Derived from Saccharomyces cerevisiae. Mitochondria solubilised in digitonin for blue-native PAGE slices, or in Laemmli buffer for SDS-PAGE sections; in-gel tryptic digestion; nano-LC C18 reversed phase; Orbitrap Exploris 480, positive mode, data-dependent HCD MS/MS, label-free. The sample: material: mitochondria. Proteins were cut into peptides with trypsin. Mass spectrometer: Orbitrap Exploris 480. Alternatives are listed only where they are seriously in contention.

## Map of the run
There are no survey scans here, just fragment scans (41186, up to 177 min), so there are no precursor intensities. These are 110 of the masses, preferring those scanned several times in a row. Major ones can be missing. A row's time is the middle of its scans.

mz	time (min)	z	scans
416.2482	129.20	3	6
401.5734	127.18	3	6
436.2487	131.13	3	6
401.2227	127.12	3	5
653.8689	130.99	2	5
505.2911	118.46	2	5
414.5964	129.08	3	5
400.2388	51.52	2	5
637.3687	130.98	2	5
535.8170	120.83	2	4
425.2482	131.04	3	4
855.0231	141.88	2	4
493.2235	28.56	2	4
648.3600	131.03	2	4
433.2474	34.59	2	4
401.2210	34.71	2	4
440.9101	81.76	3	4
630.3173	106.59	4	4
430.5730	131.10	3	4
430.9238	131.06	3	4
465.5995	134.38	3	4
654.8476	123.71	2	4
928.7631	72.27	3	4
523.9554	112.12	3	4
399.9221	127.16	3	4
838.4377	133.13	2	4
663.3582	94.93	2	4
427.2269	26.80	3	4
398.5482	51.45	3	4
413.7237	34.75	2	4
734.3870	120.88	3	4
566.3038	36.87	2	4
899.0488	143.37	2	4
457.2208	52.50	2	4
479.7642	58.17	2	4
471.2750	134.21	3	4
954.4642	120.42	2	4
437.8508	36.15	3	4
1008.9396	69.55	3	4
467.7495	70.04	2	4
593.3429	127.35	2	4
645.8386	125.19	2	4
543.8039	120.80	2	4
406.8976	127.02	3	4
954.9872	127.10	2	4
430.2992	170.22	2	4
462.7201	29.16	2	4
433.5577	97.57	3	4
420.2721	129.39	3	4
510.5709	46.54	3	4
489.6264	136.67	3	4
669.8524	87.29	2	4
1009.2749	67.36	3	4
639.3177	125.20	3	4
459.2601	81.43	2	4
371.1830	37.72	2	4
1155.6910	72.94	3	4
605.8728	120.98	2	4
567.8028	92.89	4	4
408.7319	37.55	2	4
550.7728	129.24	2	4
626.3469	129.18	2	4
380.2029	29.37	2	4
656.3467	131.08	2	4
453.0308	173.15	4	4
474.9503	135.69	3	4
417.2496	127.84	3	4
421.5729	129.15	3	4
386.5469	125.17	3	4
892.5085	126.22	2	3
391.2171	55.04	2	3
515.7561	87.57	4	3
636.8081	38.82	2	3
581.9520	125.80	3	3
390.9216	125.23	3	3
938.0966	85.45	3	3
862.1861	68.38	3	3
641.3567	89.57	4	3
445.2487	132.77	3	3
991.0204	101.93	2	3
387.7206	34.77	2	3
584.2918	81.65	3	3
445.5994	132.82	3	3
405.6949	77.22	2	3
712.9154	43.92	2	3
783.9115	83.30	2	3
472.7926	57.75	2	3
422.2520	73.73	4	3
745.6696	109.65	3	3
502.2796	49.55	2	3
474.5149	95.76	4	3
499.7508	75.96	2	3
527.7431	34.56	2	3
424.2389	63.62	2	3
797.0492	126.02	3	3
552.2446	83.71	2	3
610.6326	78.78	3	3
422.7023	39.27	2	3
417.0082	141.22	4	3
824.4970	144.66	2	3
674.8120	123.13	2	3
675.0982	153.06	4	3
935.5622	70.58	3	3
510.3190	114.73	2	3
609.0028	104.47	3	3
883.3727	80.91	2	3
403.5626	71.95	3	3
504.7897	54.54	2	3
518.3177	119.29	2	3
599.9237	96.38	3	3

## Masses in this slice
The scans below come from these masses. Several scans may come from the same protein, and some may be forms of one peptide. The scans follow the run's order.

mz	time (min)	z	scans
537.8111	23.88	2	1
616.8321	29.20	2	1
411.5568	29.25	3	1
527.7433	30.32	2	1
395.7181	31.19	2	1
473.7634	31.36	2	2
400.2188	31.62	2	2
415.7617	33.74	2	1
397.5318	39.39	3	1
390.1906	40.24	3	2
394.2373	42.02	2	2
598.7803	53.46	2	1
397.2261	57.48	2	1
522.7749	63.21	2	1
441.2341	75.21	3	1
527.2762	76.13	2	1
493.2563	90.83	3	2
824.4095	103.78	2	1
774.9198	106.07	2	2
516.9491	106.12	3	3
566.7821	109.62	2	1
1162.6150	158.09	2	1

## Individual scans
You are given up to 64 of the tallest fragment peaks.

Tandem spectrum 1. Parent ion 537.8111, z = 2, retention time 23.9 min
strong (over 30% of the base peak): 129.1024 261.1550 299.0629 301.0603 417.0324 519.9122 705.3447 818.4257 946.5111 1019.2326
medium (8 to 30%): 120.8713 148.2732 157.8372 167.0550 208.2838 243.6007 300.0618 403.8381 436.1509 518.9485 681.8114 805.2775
Ranked matches:
1) KKIDSLENK [high]
Peak assignments:
ion	m/z
y1-H2O+	129.1024
y7+	818.4257
y8+	946.5111
y2+	261.1550
y6+	705.3447

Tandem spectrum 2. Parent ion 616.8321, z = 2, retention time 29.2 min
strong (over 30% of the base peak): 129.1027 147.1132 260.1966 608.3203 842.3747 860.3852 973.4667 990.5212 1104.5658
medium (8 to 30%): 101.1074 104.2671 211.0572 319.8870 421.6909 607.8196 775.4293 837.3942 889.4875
Ranked matches:
1) KNTNSNNSILK [very high]
Peak assignments:
ion	m/z
y1-H2O+	129.1027
y9+	990.5212
y10+	1104.5658
y2+	260.1966
precursor-NH3++	608.3203
y1+	147.1132
b8+	860.3852
b9+	973.4667
b8-H2O+	842.3747
y7+	775.4293
a1+	101.1074
b8-H2O++	421.6909

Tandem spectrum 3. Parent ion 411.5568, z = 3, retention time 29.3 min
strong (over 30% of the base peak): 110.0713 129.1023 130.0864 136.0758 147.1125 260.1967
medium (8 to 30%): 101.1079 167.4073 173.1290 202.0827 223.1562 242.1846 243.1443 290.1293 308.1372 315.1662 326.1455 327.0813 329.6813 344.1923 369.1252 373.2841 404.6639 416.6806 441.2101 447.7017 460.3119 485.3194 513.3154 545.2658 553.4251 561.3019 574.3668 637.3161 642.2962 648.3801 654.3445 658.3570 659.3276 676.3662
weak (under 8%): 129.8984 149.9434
Ranked matches:
1) KNTNSNNSILK [very high]
Peak assignments:
ion	m/z
y1-H2O+	129.1023
y1+	147.1125
y1-NH3+	130.0864
y2+	260.1967
b4-NH3+	441.2101
y4+	460.3119
y3+	373.2841
b3+	344.1923
NSI internal	315.1662
b2+	243.1443
b5+	545.2658
y2-H2O+	242.1846
a1+	101.1079

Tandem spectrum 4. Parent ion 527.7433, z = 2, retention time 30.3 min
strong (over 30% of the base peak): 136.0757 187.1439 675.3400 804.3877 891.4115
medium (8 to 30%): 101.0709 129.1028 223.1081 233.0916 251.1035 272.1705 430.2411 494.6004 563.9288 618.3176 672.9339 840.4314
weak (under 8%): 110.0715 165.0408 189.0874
Ranked matches:
1) YSEGSTGTPR [very high]
Peak assignments:
ion	m/z
immonium Y	136.0757
y9+	891.4115
y7+	675.3400
y8+	804.3877
a2+	223.1081
y4+	430.2411
y6+	618.3176
b2+	251.1035
b2-H2O+	233.0916
y2+	272.1705
ST internal	189.0874

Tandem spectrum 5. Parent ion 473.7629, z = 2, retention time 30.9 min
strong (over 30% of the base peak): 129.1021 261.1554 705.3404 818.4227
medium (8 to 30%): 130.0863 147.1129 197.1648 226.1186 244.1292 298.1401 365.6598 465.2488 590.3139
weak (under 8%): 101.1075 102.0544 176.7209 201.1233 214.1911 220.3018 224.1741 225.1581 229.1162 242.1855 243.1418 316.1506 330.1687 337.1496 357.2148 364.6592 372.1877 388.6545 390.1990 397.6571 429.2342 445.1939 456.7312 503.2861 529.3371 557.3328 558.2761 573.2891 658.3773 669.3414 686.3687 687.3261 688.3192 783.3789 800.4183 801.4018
Relative to scan 1, this peptide measures about 128.10 Da lighter. The peaks in common include scan 1's y2+, y6+ and y7+.
Ranked matches:
1) KIDSLENK [very high]
Peak assignments:
ion	m/z
y1-H2O+	129.1021
y6+	705.3404
y7+	818.4227
y2+	261.1554
precursor-NH3++	465.2488
y5+	590.3139
y1+	147.1129
y1-NH3+	130.0863
y2-NH3+	244.1292
IDS-H2O internal	298.1401
a1+	101.1075
b6+	686.3687
IDS internal	316.1506
y7-NH3+	801.4018
y3+	390.1990
y3-H2O+	372.1877
b3+	357.2148
y6-NH3+	688.3192
a2+	214.1911
b6-NH3+	669.3414
a6+	658.3773
DSLE internal	445.1939
b7-NH3+	783.3789
y4-H2O++	243.1418
b7+	800.4183
y4+	503.2861
b2+	242.1855
b2-H2O+	224.1741
b5+	557.3328
a5+	529.3371
immonium E	102.0544
SL internal	201.1233
IDSL internal	429.2342
y6-H2O+	687.3261
ID internal	229.1162
b2-NH3+	225.1581
y5-NH3+	573.2891
SLE internal	330.1687

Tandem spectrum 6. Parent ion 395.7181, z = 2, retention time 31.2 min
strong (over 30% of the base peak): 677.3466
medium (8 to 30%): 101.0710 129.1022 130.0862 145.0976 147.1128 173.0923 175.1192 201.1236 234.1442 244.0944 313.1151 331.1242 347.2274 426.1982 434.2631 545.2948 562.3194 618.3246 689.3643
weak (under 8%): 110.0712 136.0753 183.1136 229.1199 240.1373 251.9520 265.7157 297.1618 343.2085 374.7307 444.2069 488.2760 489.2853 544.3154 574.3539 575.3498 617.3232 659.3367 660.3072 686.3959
Ranked matches:
1) IDQSLSK [very high]
Peak assignments:
ion	m/z
y6+	677.3466
y2+	234.1442
y1-H2O+	129.1022
y5+	562.3194
y5-NH3+	545.2948
y4+	434.2631
a2+	201.1236
DQS-H2O internal	313.1151
y1+	147.1128
DQS internal	331.1242
y3+	347.2274
immonium Q	101.0710
DQ internal	244.0944
y1-NH3+	130.0862
b4-H2O+	426.1982
b2+	229.1199
y6-H2O+	659.3367
y5-H2O+	544.3154
b4+	444.2069
y6-NH3+	660.3072

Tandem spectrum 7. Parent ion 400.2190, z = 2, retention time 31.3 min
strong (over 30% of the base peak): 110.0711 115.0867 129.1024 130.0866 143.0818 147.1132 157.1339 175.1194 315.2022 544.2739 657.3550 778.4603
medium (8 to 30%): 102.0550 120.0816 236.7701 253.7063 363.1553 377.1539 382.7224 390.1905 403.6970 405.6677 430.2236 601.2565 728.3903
Ranked matches:
1) AALNDPAK [very high]
Peak assignments:
ion	m/z
y3+	315.2022
y1-H2O+	129.1024
a2+	115.0867
y6+	657.3550
y5+	544.2739
y1-NH3+	130.0866
y1+	147.1132
b2+	143.0818
y7+	728.3903
y4+	430.2236

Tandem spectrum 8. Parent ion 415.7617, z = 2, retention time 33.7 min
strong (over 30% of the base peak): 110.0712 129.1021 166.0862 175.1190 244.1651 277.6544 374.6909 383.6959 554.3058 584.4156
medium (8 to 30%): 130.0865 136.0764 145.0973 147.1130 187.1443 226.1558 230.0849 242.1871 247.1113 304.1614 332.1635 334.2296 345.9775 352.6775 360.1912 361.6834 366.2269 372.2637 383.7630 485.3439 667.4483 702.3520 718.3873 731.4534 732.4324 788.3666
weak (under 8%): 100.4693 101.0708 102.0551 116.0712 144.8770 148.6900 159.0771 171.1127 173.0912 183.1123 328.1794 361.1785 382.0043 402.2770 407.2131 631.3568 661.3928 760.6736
Ranked matches:
1) VM[Oxidation]VLKPK [very high]
Peak assignments:
ion	m/z
y1-H2O+	129.1021
y2+	244.1651
y5+	584.4156
y6+	731.4534
y1+	147.1130
precursor-CH4SO++	383.7630
b2+	247.1113
y6-CH4SO+	667.4483
y1-NH3+	130.0865
y2-H2O+	226.1558
y4+	485.3439
y6-CH4SO++	334.2296
y6++	366.2269
y3+	372.2637
b2-CH4SO+	183.1123

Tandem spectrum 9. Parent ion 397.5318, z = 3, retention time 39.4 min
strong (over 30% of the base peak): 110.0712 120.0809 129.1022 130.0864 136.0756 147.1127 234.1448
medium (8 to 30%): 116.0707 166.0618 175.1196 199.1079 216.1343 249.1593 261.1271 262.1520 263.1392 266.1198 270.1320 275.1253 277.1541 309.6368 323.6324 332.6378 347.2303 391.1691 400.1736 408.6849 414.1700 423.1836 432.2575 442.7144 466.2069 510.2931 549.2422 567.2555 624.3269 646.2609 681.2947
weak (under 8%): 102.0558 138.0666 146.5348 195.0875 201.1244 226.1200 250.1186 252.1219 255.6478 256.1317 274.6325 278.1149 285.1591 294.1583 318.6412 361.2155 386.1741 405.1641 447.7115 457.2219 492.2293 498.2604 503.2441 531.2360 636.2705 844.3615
Ranked matches:
1) [Formyl]-HKDGTNYLSK [high]
Peak assignments:
ion	m/z
immonium Y	136.0756
y2+	234.1448
y1-H2O+	129.1022
immonium H	110.0712
y1+	147.1127
y1-NH3+	130.0864
y3+	347.2303
y4+	510.2931
b5-H2O+	549.2422
b3-H2O+	391.1691
b5+	567.2555
b1+	166.0618
y2-H2O+	216.1343
b5-H2O++	275.1253
YL-CO internal	249.1593
b6+	681.2947
b6-NH3++	332.6378
y5+	624.3269
YL internal	277.1541
b4+	466.2069
b7-NH3++	414.1700
LS internal	201.1244
NY-CO internal	250.1186
a1+	138.0666
b2+	294.1583
NY internal	278.1149
b7+	844.3615
y4++	255.6478

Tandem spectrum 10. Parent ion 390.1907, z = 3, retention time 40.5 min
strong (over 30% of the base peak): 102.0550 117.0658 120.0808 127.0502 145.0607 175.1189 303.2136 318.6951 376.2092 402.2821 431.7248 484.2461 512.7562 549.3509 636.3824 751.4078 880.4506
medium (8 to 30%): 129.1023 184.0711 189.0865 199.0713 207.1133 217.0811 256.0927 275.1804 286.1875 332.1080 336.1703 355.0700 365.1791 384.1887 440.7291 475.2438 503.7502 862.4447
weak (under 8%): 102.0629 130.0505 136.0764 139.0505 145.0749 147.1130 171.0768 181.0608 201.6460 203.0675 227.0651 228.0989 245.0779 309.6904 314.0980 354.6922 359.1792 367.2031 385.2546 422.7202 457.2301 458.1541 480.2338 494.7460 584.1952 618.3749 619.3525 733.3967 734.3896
Ranked matches:
1) GSGSEDSFVKR [very high]
Peak assignments:
ion	m/z
y6+	751.4078
a2+	117.0658
b2+	145.0607
y5+	636.3824
y3+	402.2821
y9++	512.7562
y1+	175.1189
y7-H2O++	431.7248
y8++	484.2461
immonium F	120.0808
y4+	549.3509
y2+	303.2136
y7+	880.4506
immonium E	102.0550
y5++	318.6951
y6++	376.2092
b2-H2O+	127.0502
y9-H2O++	503.7502
y7++	440.7291
SE-CO internal	189.0865
SE internal	217.0811
y7-H2O+	862.4447
precursor-H2O+++	384.1887
b3-H2O+	184.0711
SED internal	332.1080
SE-H2O internal	199.0713
y4++	275.1804
y2-NH3+	286.1875
y8-H2O++	475.2438
y6-H2O+	733.3967
ED internal	245.0779
y6-H2O++	367.2031
y3++	201.6460
SED-H2O internal	314.0980
ED-H2O internal	227.0651
y5-H2O++	309.6904
y5-H2O+	618.3749
y5-NH3+	619.3525
y6-NH3+	734.3896
y3-NH3+	385.2546
DS internal	203.0675

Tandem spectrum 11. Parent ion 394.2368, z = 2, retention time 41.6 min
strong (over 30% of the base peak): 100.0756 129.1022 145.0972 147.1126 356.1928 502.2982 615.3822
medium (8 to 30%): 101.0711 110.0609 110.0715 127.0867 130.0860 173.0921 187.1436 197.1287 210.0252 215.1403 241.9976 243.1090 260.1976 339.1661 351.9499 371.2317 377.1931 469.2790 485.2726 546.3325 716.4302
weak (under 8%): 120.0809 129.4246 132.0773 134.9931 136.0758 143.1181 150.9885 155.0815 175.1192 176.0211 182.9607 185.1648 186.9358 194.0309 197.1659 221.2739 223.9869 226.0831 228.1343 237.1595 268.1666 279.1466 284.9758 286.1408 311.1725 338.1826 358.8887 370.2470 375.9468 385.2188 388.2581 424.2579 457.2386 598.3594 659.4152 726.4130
Ranked matches:
1) ATLNQIK [very high]
Peak assignments:
ion	m/z
y5+	615.3822
y4+	502.2982
y1-H2O+	129.1022
a2+	145.0972
LNQ internal	356.1928
y1+	147.1126
b2+	173.0921
y6+	716.4302
TL-CO internal	187.1436
y2+	260.1976
NQ internal	243.1090
y1-NH3+	130.0860
immonium Q	101.0711
y3-NH3+	371.2317
y4-NH3+	485.2726
TL-H2O internal	197.1287
LNQI internal	469.2790
TL internal	215.1403
y3+	388.2581
b2-H2O+	155.0815
LN internal	228.1343
y5-NH3+	598.3594
y3-H2O+	370.2470
b3-H2O+	268.1666
TLNQ internal	457.2386

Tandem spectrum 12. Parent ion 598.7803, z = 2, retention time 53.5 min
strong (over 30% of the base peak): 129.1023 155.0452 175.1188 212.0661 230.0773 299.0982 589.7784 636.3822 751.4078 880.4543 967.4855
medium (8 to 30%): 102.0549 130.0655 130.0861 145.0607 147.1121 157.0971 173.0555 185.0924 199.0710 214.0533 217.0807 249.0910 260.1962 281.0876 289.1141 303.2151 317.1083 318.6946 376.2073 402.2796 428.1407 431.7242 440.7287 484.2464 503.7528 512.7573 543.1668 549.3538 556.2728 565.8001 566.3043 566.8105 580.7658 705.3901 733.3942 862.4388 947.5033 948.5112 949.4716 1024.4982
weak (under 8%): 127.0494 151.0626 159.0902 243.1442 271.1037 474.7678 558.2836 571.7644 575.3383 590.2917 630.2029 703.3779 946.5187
Compared with scan 10, the neutral mass is about 28.00 Da heavier. The peaks in common include scan 10's y5+, y5++, y6+, y6++, y7+, y7++, y8++ and y9++. Shifted by that mass: that scan's b2+ to 173.0555.
Ranked matches:
1) [Formyl]-GSGSEDSFVKR [high]
Peak assignments:
ion	m/z
y6+	751.4078
y7+	880.4543
y5+	636.3822
y8+	967.4855
b3+	230.0773
precursor-H2O++	589.7784
y1+	175.1188
b3-H2O+	212.0661
b2-H2O+	155.0452
b4-H2O+	299.0982
y9++	512.7573
y4+	549.3538
y8++	484.2464
y3+	402.2796
y2+	303.2151
b4+	317.1083
y7-H2O+	862.4388
y7-H2O++	431.7242
y9+	1024.4982
a2+	145.0607
b2+	173.0555
y7++	440.7287
b5-H2O+	428.1407
a4+	289.1141
y6-H2O+	733.3942
SE internal	217.0807
y6++	376.2073
y9-H2O++	503.7528
b6-H2O+	543.1668
y5++	318.6946
immonium E	102.0549
y10++	556.2728
y8-H2O+	949.4716
SE-H2O internal	199.0710
b7-H2O+	630.2029

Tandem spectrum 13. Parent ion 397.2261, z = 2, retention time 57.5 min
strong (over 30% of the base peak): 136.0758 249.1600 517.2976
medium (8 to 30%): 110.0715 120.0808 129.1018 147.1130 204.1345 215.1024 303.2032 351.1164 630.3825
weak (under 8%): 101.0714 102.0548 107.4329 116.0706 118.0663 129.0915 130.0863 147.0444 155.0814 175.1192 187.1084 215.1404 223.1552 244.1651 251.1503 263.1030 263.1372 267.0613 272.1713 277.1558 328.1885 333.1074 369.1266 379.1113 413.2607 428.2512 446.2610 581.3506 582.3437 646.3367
Ranked matches:
1) YLAE[Methyl]VGK [high]
Peak assignments:
ion	m/z
immonium Y	136.0758
y5+	517.2976
a2+	249.1600
y3+	303.2032
y2+	204.1345
AE[Methyl] internal	215.1024
y6+	630.3825
y1-H2O+	129.1018
y1+	147.1130
LAE[Methyl] internal	328.1885
b2+	277.1558
y4+	446.2610
y1-NH3+	130.0863
y4-H2O+	428.2512
y2-NH3+	187.1084

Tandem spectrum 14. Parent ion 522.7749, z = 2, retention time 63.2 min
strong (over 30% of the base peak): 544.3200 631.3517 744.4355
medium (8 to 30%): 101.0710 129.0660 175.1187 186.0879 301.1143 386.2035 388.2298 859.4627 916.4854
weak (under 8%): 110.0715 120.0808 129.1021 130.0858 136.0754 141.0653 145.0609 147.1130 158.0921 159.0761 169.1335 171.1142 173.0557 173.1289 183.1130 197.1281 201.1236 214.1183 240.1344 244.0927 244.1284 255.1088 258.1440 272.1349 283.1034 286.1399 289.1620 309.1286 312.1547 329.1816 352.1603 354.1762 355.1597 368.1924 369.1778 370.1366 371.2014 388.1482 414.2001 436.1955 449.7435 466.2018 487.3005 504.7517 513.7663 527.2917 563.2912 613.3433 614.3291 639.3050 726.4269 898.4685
Ranked matches:
1) GAGDLSGVVNR [very high]
Peak assignments:
ion	m/z
y6+	631.3517
y5+	544.3200
y7+	744.4355
b2+	129.0660
y9+	916.4854
a2+	101.0710
b4+	301.1143
y3+	388.2298
b3+	186.0879
y8+	859.4627
y1+	175.1187
a5+	386.2035
y2+	289.1620
AGD internal	244.0927
y4+	487.3005
LS internal	201.1236
y2-NH3+	272.1349
y3-NH3+	371.2014
b5+	414.2001
y6-H2O+	613.3433
y6-NH3+	614.3291
precursor-H2O++	513.7663
b4-H2O+	283.1034
LSG-H2O internal	240.1344
y7-H2O+	726.4269
GDL internal	286.1399
SGV internal	244.1284
LS-CO internal	173.1289
y9-H2O+	898.4685
GD internal	173.0557
a3+	158.0921
LSG internal	258.1440
y9-H2O++	449.7435
SG internal	145.0609
b8-H2O+	639.3050
y5-NH3+	527.2917
LS-H2O internal	183.1130
VN internal	214.1183

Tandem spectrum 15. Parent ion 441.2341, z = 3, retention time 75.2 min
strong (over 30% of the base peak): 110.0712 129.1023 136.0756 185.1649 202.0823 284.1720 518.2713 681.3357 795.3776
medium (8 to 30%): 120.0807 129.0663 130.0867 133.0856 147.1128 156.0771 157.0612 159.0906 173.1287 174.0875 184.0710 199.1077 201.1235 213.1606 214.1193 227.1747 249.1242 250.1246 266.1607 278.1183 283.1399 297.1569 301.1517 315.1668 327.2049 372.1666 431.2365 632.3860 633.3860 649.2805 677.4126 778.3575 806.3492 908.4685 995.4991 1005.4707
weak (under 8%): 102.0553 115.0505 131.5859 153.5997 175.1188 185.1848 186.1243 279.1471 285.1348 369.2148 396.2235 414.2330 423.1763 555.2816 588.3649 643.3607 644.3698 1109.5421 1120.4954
Ranked matches:
1) IVNSINYSFHK [very high]
Peak assignments:
ion	m/z
a2+	185.1649
y6+	795.3776
immonium Y	136.0756
y2+	284.1720
y5+	681.3357
y1-H2O+	129.1023
immonium H	110.0712
NS internal	202.0823
y4+	518.2713
immonium F	120.0807
NS-CO internal	174.0875
SI-CO internal	173.1287
y7+	908.4685
y8+	995.4991
b2+	213.1606
y2-H2O+	266.1607
y6-NH3+	778.3575
y1+	147.1128
y3+	431.2365
NSI internal	315.1668
VN internal	214.1193
SI internal	201.1235
VNS internal	301.1517
NSI-H2O internal	297.1569
y1-NH3+	130.0867
VNS-H2O internal	283.1399
b3+	327.2049
NS-H2O internal	184.0710
SFH internal	372.1666
FH internal	285.1348
b4-H2O+	396.2235
b4+	414.2330
y9++	555.2816
y9+	1109.5421
VN-CO internal	186.1243

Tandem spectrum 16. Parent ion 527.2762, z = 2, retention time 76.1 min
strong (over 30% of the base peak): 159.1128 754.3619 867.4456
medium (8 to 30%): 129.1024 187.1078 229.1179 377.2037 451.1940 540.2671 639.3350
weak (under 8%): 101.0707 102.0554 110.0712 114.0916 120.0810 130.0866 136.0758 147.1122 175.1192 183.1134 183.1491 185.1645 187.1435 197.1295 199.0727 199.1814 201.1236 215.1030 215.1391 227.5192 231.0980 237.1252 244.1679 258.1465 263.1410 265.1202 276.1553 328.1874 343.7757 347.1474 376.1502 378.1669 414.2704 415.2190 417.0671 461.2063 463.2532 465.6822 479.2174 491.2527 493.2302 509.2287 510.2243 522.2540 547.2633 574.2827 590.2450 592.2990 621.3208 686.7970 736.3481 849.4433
Ranked matches:
1) SVIDVYTEK [very high]
Peak assignments:
ion	m/z
a2+	159.1128
y7+	867.4456
y6+	754.3619
b2+	187.1078
y5+	639.3350
y3+	377.2037
y4+	540.2671
y1-H2O+	129.1024
ID internal	229.1179
immonium Y	136.0758
VID internal	328.1874
y1+	147.1122
y2-H2O+	258.1465
y2+	276.1553
y1-NH3+	130.0866
immonium E	102.0554
y7-H2O+	849.4433
DVYT internal	479.2174
VYTE internal	493.2302
y6-H2O+	736.3481
ID-CO internal	201.1236
VY internal	263.1410
IDVY internal	491.2527
y5-H2O+	621.3208
YT internal	265.1202
DVY internal	378.1669
DV internal	215.1030
y4-H2O+	522.2540
TE internal	231.0980
b4+	415.2190
YT-CO internal	237.1252

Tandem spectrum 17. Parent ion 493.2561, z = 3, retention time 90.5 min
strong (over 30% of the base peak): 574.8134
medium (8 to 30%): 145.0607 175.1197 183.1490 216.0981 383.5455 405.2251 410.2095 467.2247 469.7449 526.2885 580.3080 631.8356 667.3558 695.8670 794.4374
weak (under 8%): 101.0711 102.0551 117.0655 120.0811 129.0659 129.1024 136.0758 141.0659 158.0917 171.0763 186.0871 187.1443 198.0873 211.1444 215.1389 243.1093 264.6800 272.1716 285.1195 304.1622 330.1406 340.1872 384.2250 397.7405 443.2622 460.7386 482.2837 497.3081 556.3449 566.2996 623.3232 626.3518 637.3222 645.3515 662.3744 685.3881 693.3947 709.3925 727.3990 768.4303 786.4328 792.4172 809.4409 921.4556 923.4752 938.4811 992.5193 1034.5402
Ranked matches:
1) SGANPLEFYARPR [very high]
Peak assignments:
ion	m/z
y9++	574.8134
b2+	145.0607
y10++	631.8356
y8++	526.2885
y7++	469.7449
b3+	216.0981
PL-CO internal	183.1490
y11++	667.3558
y12++	695.8670
y1+	175.1197
y6++	405.2251
y7-NH3+	921.4556
y7+	938.4811
y9-NH3++	566.2996
a2+	117.0655
y6+	809.4409
PL internal	211.1444
y6-NH3+	792.4172
immonium Y	136.0758
PLE internal	340.1872
AN internal	186.0871
y2+	272.1716
y10-NH3++	623.3232
y5-NH3+	645.3515
b3-H2O+	198.0873
y8-NH3+	1034.5402
GA internal	129.0659
immonium E	102.0551
b4+	330.1406
GAN internal	243.1093
y4-NH3+	482.2837
GA-CO internal	101.0711
y5+	662.3744
immonium F	120.0811
y7-H2O++	460.7386
y1-NH3+	158.0917

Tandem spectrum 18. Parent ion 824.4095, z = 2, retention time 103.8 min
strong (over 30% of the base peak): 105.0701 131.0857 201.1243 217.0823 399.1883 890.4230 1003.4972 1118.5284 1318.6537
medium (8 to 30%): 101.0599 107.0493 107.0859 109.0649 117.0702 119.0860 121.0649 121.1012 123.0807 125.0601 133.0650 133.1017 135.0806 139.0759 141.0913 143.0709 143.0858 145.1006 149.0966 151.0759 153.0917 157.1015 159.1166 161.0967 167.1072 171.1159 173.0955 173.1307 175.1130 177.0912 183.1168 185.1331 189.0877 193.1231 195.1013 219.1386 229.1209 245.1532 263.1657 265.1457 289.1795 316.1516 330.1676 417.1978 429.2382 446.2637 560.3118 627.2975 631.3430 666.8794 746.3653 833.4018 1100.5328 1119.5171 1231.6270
Ranked matches:
1) SEISLDLGSDANGLEK [very high]
Peak assignments:
ion	m/z
y9+	890.4230
b2+	217.0823
y11+	1118.5284
y13+	1318.6537
y10+	1003.4972
IS internal	201.1243
b4-H2O+	399.1883
y6+	631.3430
y8+	833.4018
y12+	1231.6270
a2+	189.0877
b4+	417.1978
b3+	330.1676
y4-NH3+	429.2382
IS-CO internal	173.1307
SLD internal	316.1516
b6-H2O+	627.2975
LD internal	229.1209
y5+	560.3118
y4+	446.2637
y7+	746.3653
y11-H2O+	1100.5328

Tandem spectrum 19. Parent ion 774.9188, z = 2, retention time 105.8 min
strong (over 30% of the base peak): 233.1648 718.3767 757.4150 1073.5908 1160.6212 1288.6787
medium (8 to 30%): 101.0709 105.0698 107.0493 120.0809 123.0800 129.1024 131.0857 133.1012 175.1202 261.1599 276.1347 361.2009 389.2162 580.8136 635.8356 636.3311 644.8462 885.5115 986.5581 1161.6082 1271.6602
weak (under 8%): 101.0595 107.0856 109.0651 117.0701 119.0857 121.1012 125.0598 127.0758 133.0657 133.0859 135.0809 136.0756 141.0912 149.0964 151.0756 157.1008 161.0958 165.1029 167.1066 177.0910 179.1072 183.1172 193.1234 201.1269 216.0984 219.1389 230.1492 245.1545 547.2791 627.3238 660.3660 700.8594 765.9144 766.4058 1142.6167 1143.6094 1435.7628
Ranked matches:
1) IFQSSTKPLWWR [very high]
Peak assignments:
ion	m/z
y5+	757.4150
y9+	1160.6212
y10+	1288.6787
y11++	718.3767
y8+	1073.5908
a2+	233.1648
y7+	986.5581
immonium F	120.0809
y10-NH3++	636.3311
y10++	644.8462
immonium Q	101.0709
y10-H2O++	635.8356
y6+	885.5115
b2+	261.1599
FQ internal	276.1347
b3+	389.2162
y9++	580.8136
y10-NH3+	1271.6602
y2+	361.2009
y1+	175.1202
precursor-H2O++	765.9144
y3+	547.2791
y4+	660.3660
precursor-NH3++	766.4058
y11+	1435.7628
y9-NH3+	1143.6094
y9-H2O+	1142.6167
QS internal	216.0984
TK internal	230.1492

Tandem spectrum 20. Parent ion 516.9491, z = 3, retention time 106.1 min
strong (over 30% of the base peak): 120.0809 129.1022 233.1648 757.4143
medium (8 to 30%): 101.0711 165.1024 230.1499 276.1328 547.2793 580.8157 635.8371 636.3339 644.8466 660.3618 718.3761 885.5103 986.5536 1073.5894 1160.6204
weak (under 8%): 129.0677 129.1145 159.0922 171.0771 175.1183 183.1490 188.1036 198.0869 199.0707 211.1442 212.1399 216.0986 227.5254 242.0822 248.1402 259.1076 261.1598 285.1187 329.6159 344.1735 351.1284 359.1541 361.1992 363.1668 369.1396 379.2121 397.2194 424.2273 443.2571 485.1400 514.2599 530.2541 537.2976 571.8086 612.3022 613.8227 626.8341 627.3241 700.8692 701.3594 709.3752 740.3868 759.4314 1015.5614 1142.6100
Same neutral mass as scan 19, in a different charge state and at about the same time. Shared peaks include scan 19's y5+, y6+, y7+, y8+, y9+, y9++, y10++ and y11++.
Ranked matches:
1) IFQSSTKPLWWR [very high]
Peak assignments:
ion	m/z
y5+	757.4143
immonium F	120.0809
a2+	233.1648
y10-NH3++	636.3339
y9+	1160.6204
y10-H2O++	635.8371
y9++	580.8157
y11++	718.3761
y8+	1073.5894
y6+	885.5103
FQ internal	276.1328
y3+	547.2793
y7+	986.5536
TK internal	230.1499
immonium Q	101.0711
y4+	660.3618
y10++	644.8466
b2+	261.1598
y2+	361.1992
y1+	175.1183
y6++	443.2571
y5++	379.2121
y8++	537.2976
y5-NH3+	740.3868
immonium W	159.0922
TK-H2O internal	212.1399
QS internal	216.0986
QS-H2O internal	198.0869
PL internal	211.1442
y11-H2O++	709.3752
y2-NH3+	344.1735
QS-CO internal	188.1036
immonium R	129.1145
y9-H2O+	1142.6100
FQS internal	363.1668
PL-CO internal	183.1490
FQ-CO internal	248.1402
y3-NH3+	530.2541
y9-H2O++	571.8086

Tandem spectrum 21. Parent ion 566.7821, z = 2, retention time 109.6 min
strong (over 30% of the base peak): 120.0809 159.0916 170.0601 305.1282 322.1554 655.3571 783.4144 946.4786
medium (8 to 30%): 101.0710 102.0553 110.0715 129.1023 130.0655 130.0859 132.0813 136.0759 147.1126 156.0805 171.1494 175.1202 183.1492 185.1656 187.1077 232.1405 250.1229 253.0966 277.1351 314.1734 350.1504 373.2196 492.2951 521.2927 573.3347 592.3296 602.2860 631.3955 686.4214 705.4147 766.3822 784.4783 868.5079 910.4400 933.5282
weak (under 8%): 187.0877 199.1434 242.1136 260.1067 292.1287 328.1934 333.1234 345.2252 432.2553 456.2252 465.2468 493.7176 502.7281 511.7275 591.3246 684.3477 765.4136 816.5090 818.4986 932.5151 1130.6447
Ranked matches:
1) WYQYFIGR [very high]
Peak assignments:
ion	m/z
y6+	783.4144
y7+	946.4786
y5+	655.3571
immonium W	159.0916
immonium F	120.0809
a2+	322.1554
immonium Y	136.0759
y4+	492.2951
y6-NH3+	766.3822
immonium Q	101.0710
y1+	175.1202
y2+	232.1405
b2+	350.1504
y3+	345.2252
YQ internal	292.1287

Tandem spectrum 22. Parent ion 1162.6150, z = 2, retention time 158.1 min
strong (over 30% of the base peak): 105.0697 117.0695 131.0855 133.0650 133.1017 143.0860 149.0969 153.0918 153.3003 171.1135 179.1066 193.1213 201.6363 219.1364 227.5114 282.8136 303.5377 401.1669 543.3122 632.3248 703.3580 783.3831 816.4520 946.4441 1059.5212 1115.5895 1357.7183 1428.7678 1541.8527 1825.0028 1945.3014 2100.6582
Ranked matches:
1) VAVDDPSVLAE[Methyl]VEAVLAGVEAEK [very low]
Peak assignments:
ion	m/z
y15+	1541.8527
y14+	1428.7678
b2+	171.1135
y11+	1115.5895
y7+	703.3580
AVDD internal	401.1669
y6+	632.3248
y18+	1825.0028
y8+	816.4520
y13+	1357.7183
b8+	783.3831

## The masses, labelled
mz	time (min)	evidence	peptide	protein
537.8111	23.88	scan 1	KKIDSLENK	INH1
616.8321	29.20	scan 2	KNTNSNNSILK	SBH1
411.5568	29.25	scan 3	KNTNSNNSILK	SBH1
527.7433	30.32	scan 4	YSEGSTGTPR	INH1
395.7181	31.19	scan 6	IDQSLSK	RSM18 (or a close relative)
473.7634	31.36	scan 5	KIDSLENK	INH1
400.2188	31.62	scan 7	AALNDPAK	AIM46
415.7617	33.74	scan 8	VM[Oxidation]VLKPK	MRPS12
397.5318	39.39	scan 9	[Formyl]-HKDGTNYLSK	HXT6 (or a close relative)
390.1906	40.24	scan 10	GSGSEDSFVKR	INH1
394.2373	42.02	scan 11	ATLNQIK	MRPS12
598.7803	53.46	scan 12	[Formyl]-GSGSEDSFVKR	INH1
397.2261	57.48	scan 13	YLAE[Methyl]VGK	HXT6 (or a close relative)
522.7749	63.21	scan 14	GAGDLSGVVNR	MRPS12
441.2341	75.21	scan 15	IVNSINYSFHK	IFA38 (or a close relative)
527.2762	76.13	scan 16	SVIDVYTEK	KGD1
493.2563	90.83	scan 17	SGANPLEFYARPR	RSM18
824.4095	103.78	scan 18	SEISLDLGSDANGLEK	RSM10
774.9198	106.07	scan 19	IFQSSTKPLWWR	COX7
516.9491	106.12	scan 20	IFQSSTKPLWWR	COX7
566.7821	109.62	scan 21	WYQYFIGR	HXT6 (or a close relative)
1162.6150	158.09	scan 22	VAVDDPSVLAE[Methyl]VEAVLAGVEAEK (only a guess)	HXT6 (or a close relative), if the peptide is right

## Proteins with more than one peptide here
- Scans 1, 4, 5, 10 and 12: 4 peptides of F(1)-ATPase inhibitor IF(1), mitochondrial (INH1, P01097). These scans cover residues 22-42 and 71-79 of its 85 residues.
- Scans 6 and 17: 2 peptides of Small ribosomal subunit protein bS18m (RSM18, P40033). These scans cover residues 41-47 and 85-97 of its 138 residues. 1 of the peptides could also come from a close relative.
- Scans 8, 11 and 14: 3 peptides of Small ribosomal subunit protein uS12m (MRPS12, P53732). These scans cover residues 29-35, 65-71 and 128-138 of its 153 residues.
- Scans 9, 13 and 21: 3 peptides of High-affinity hexose transporter HXT6 (HXT6, P39003). These scans cover residues 103-112, 167-174 and 262-268 of its 570 residues. Each could also come from a close relative. Scan 22 may belong here too.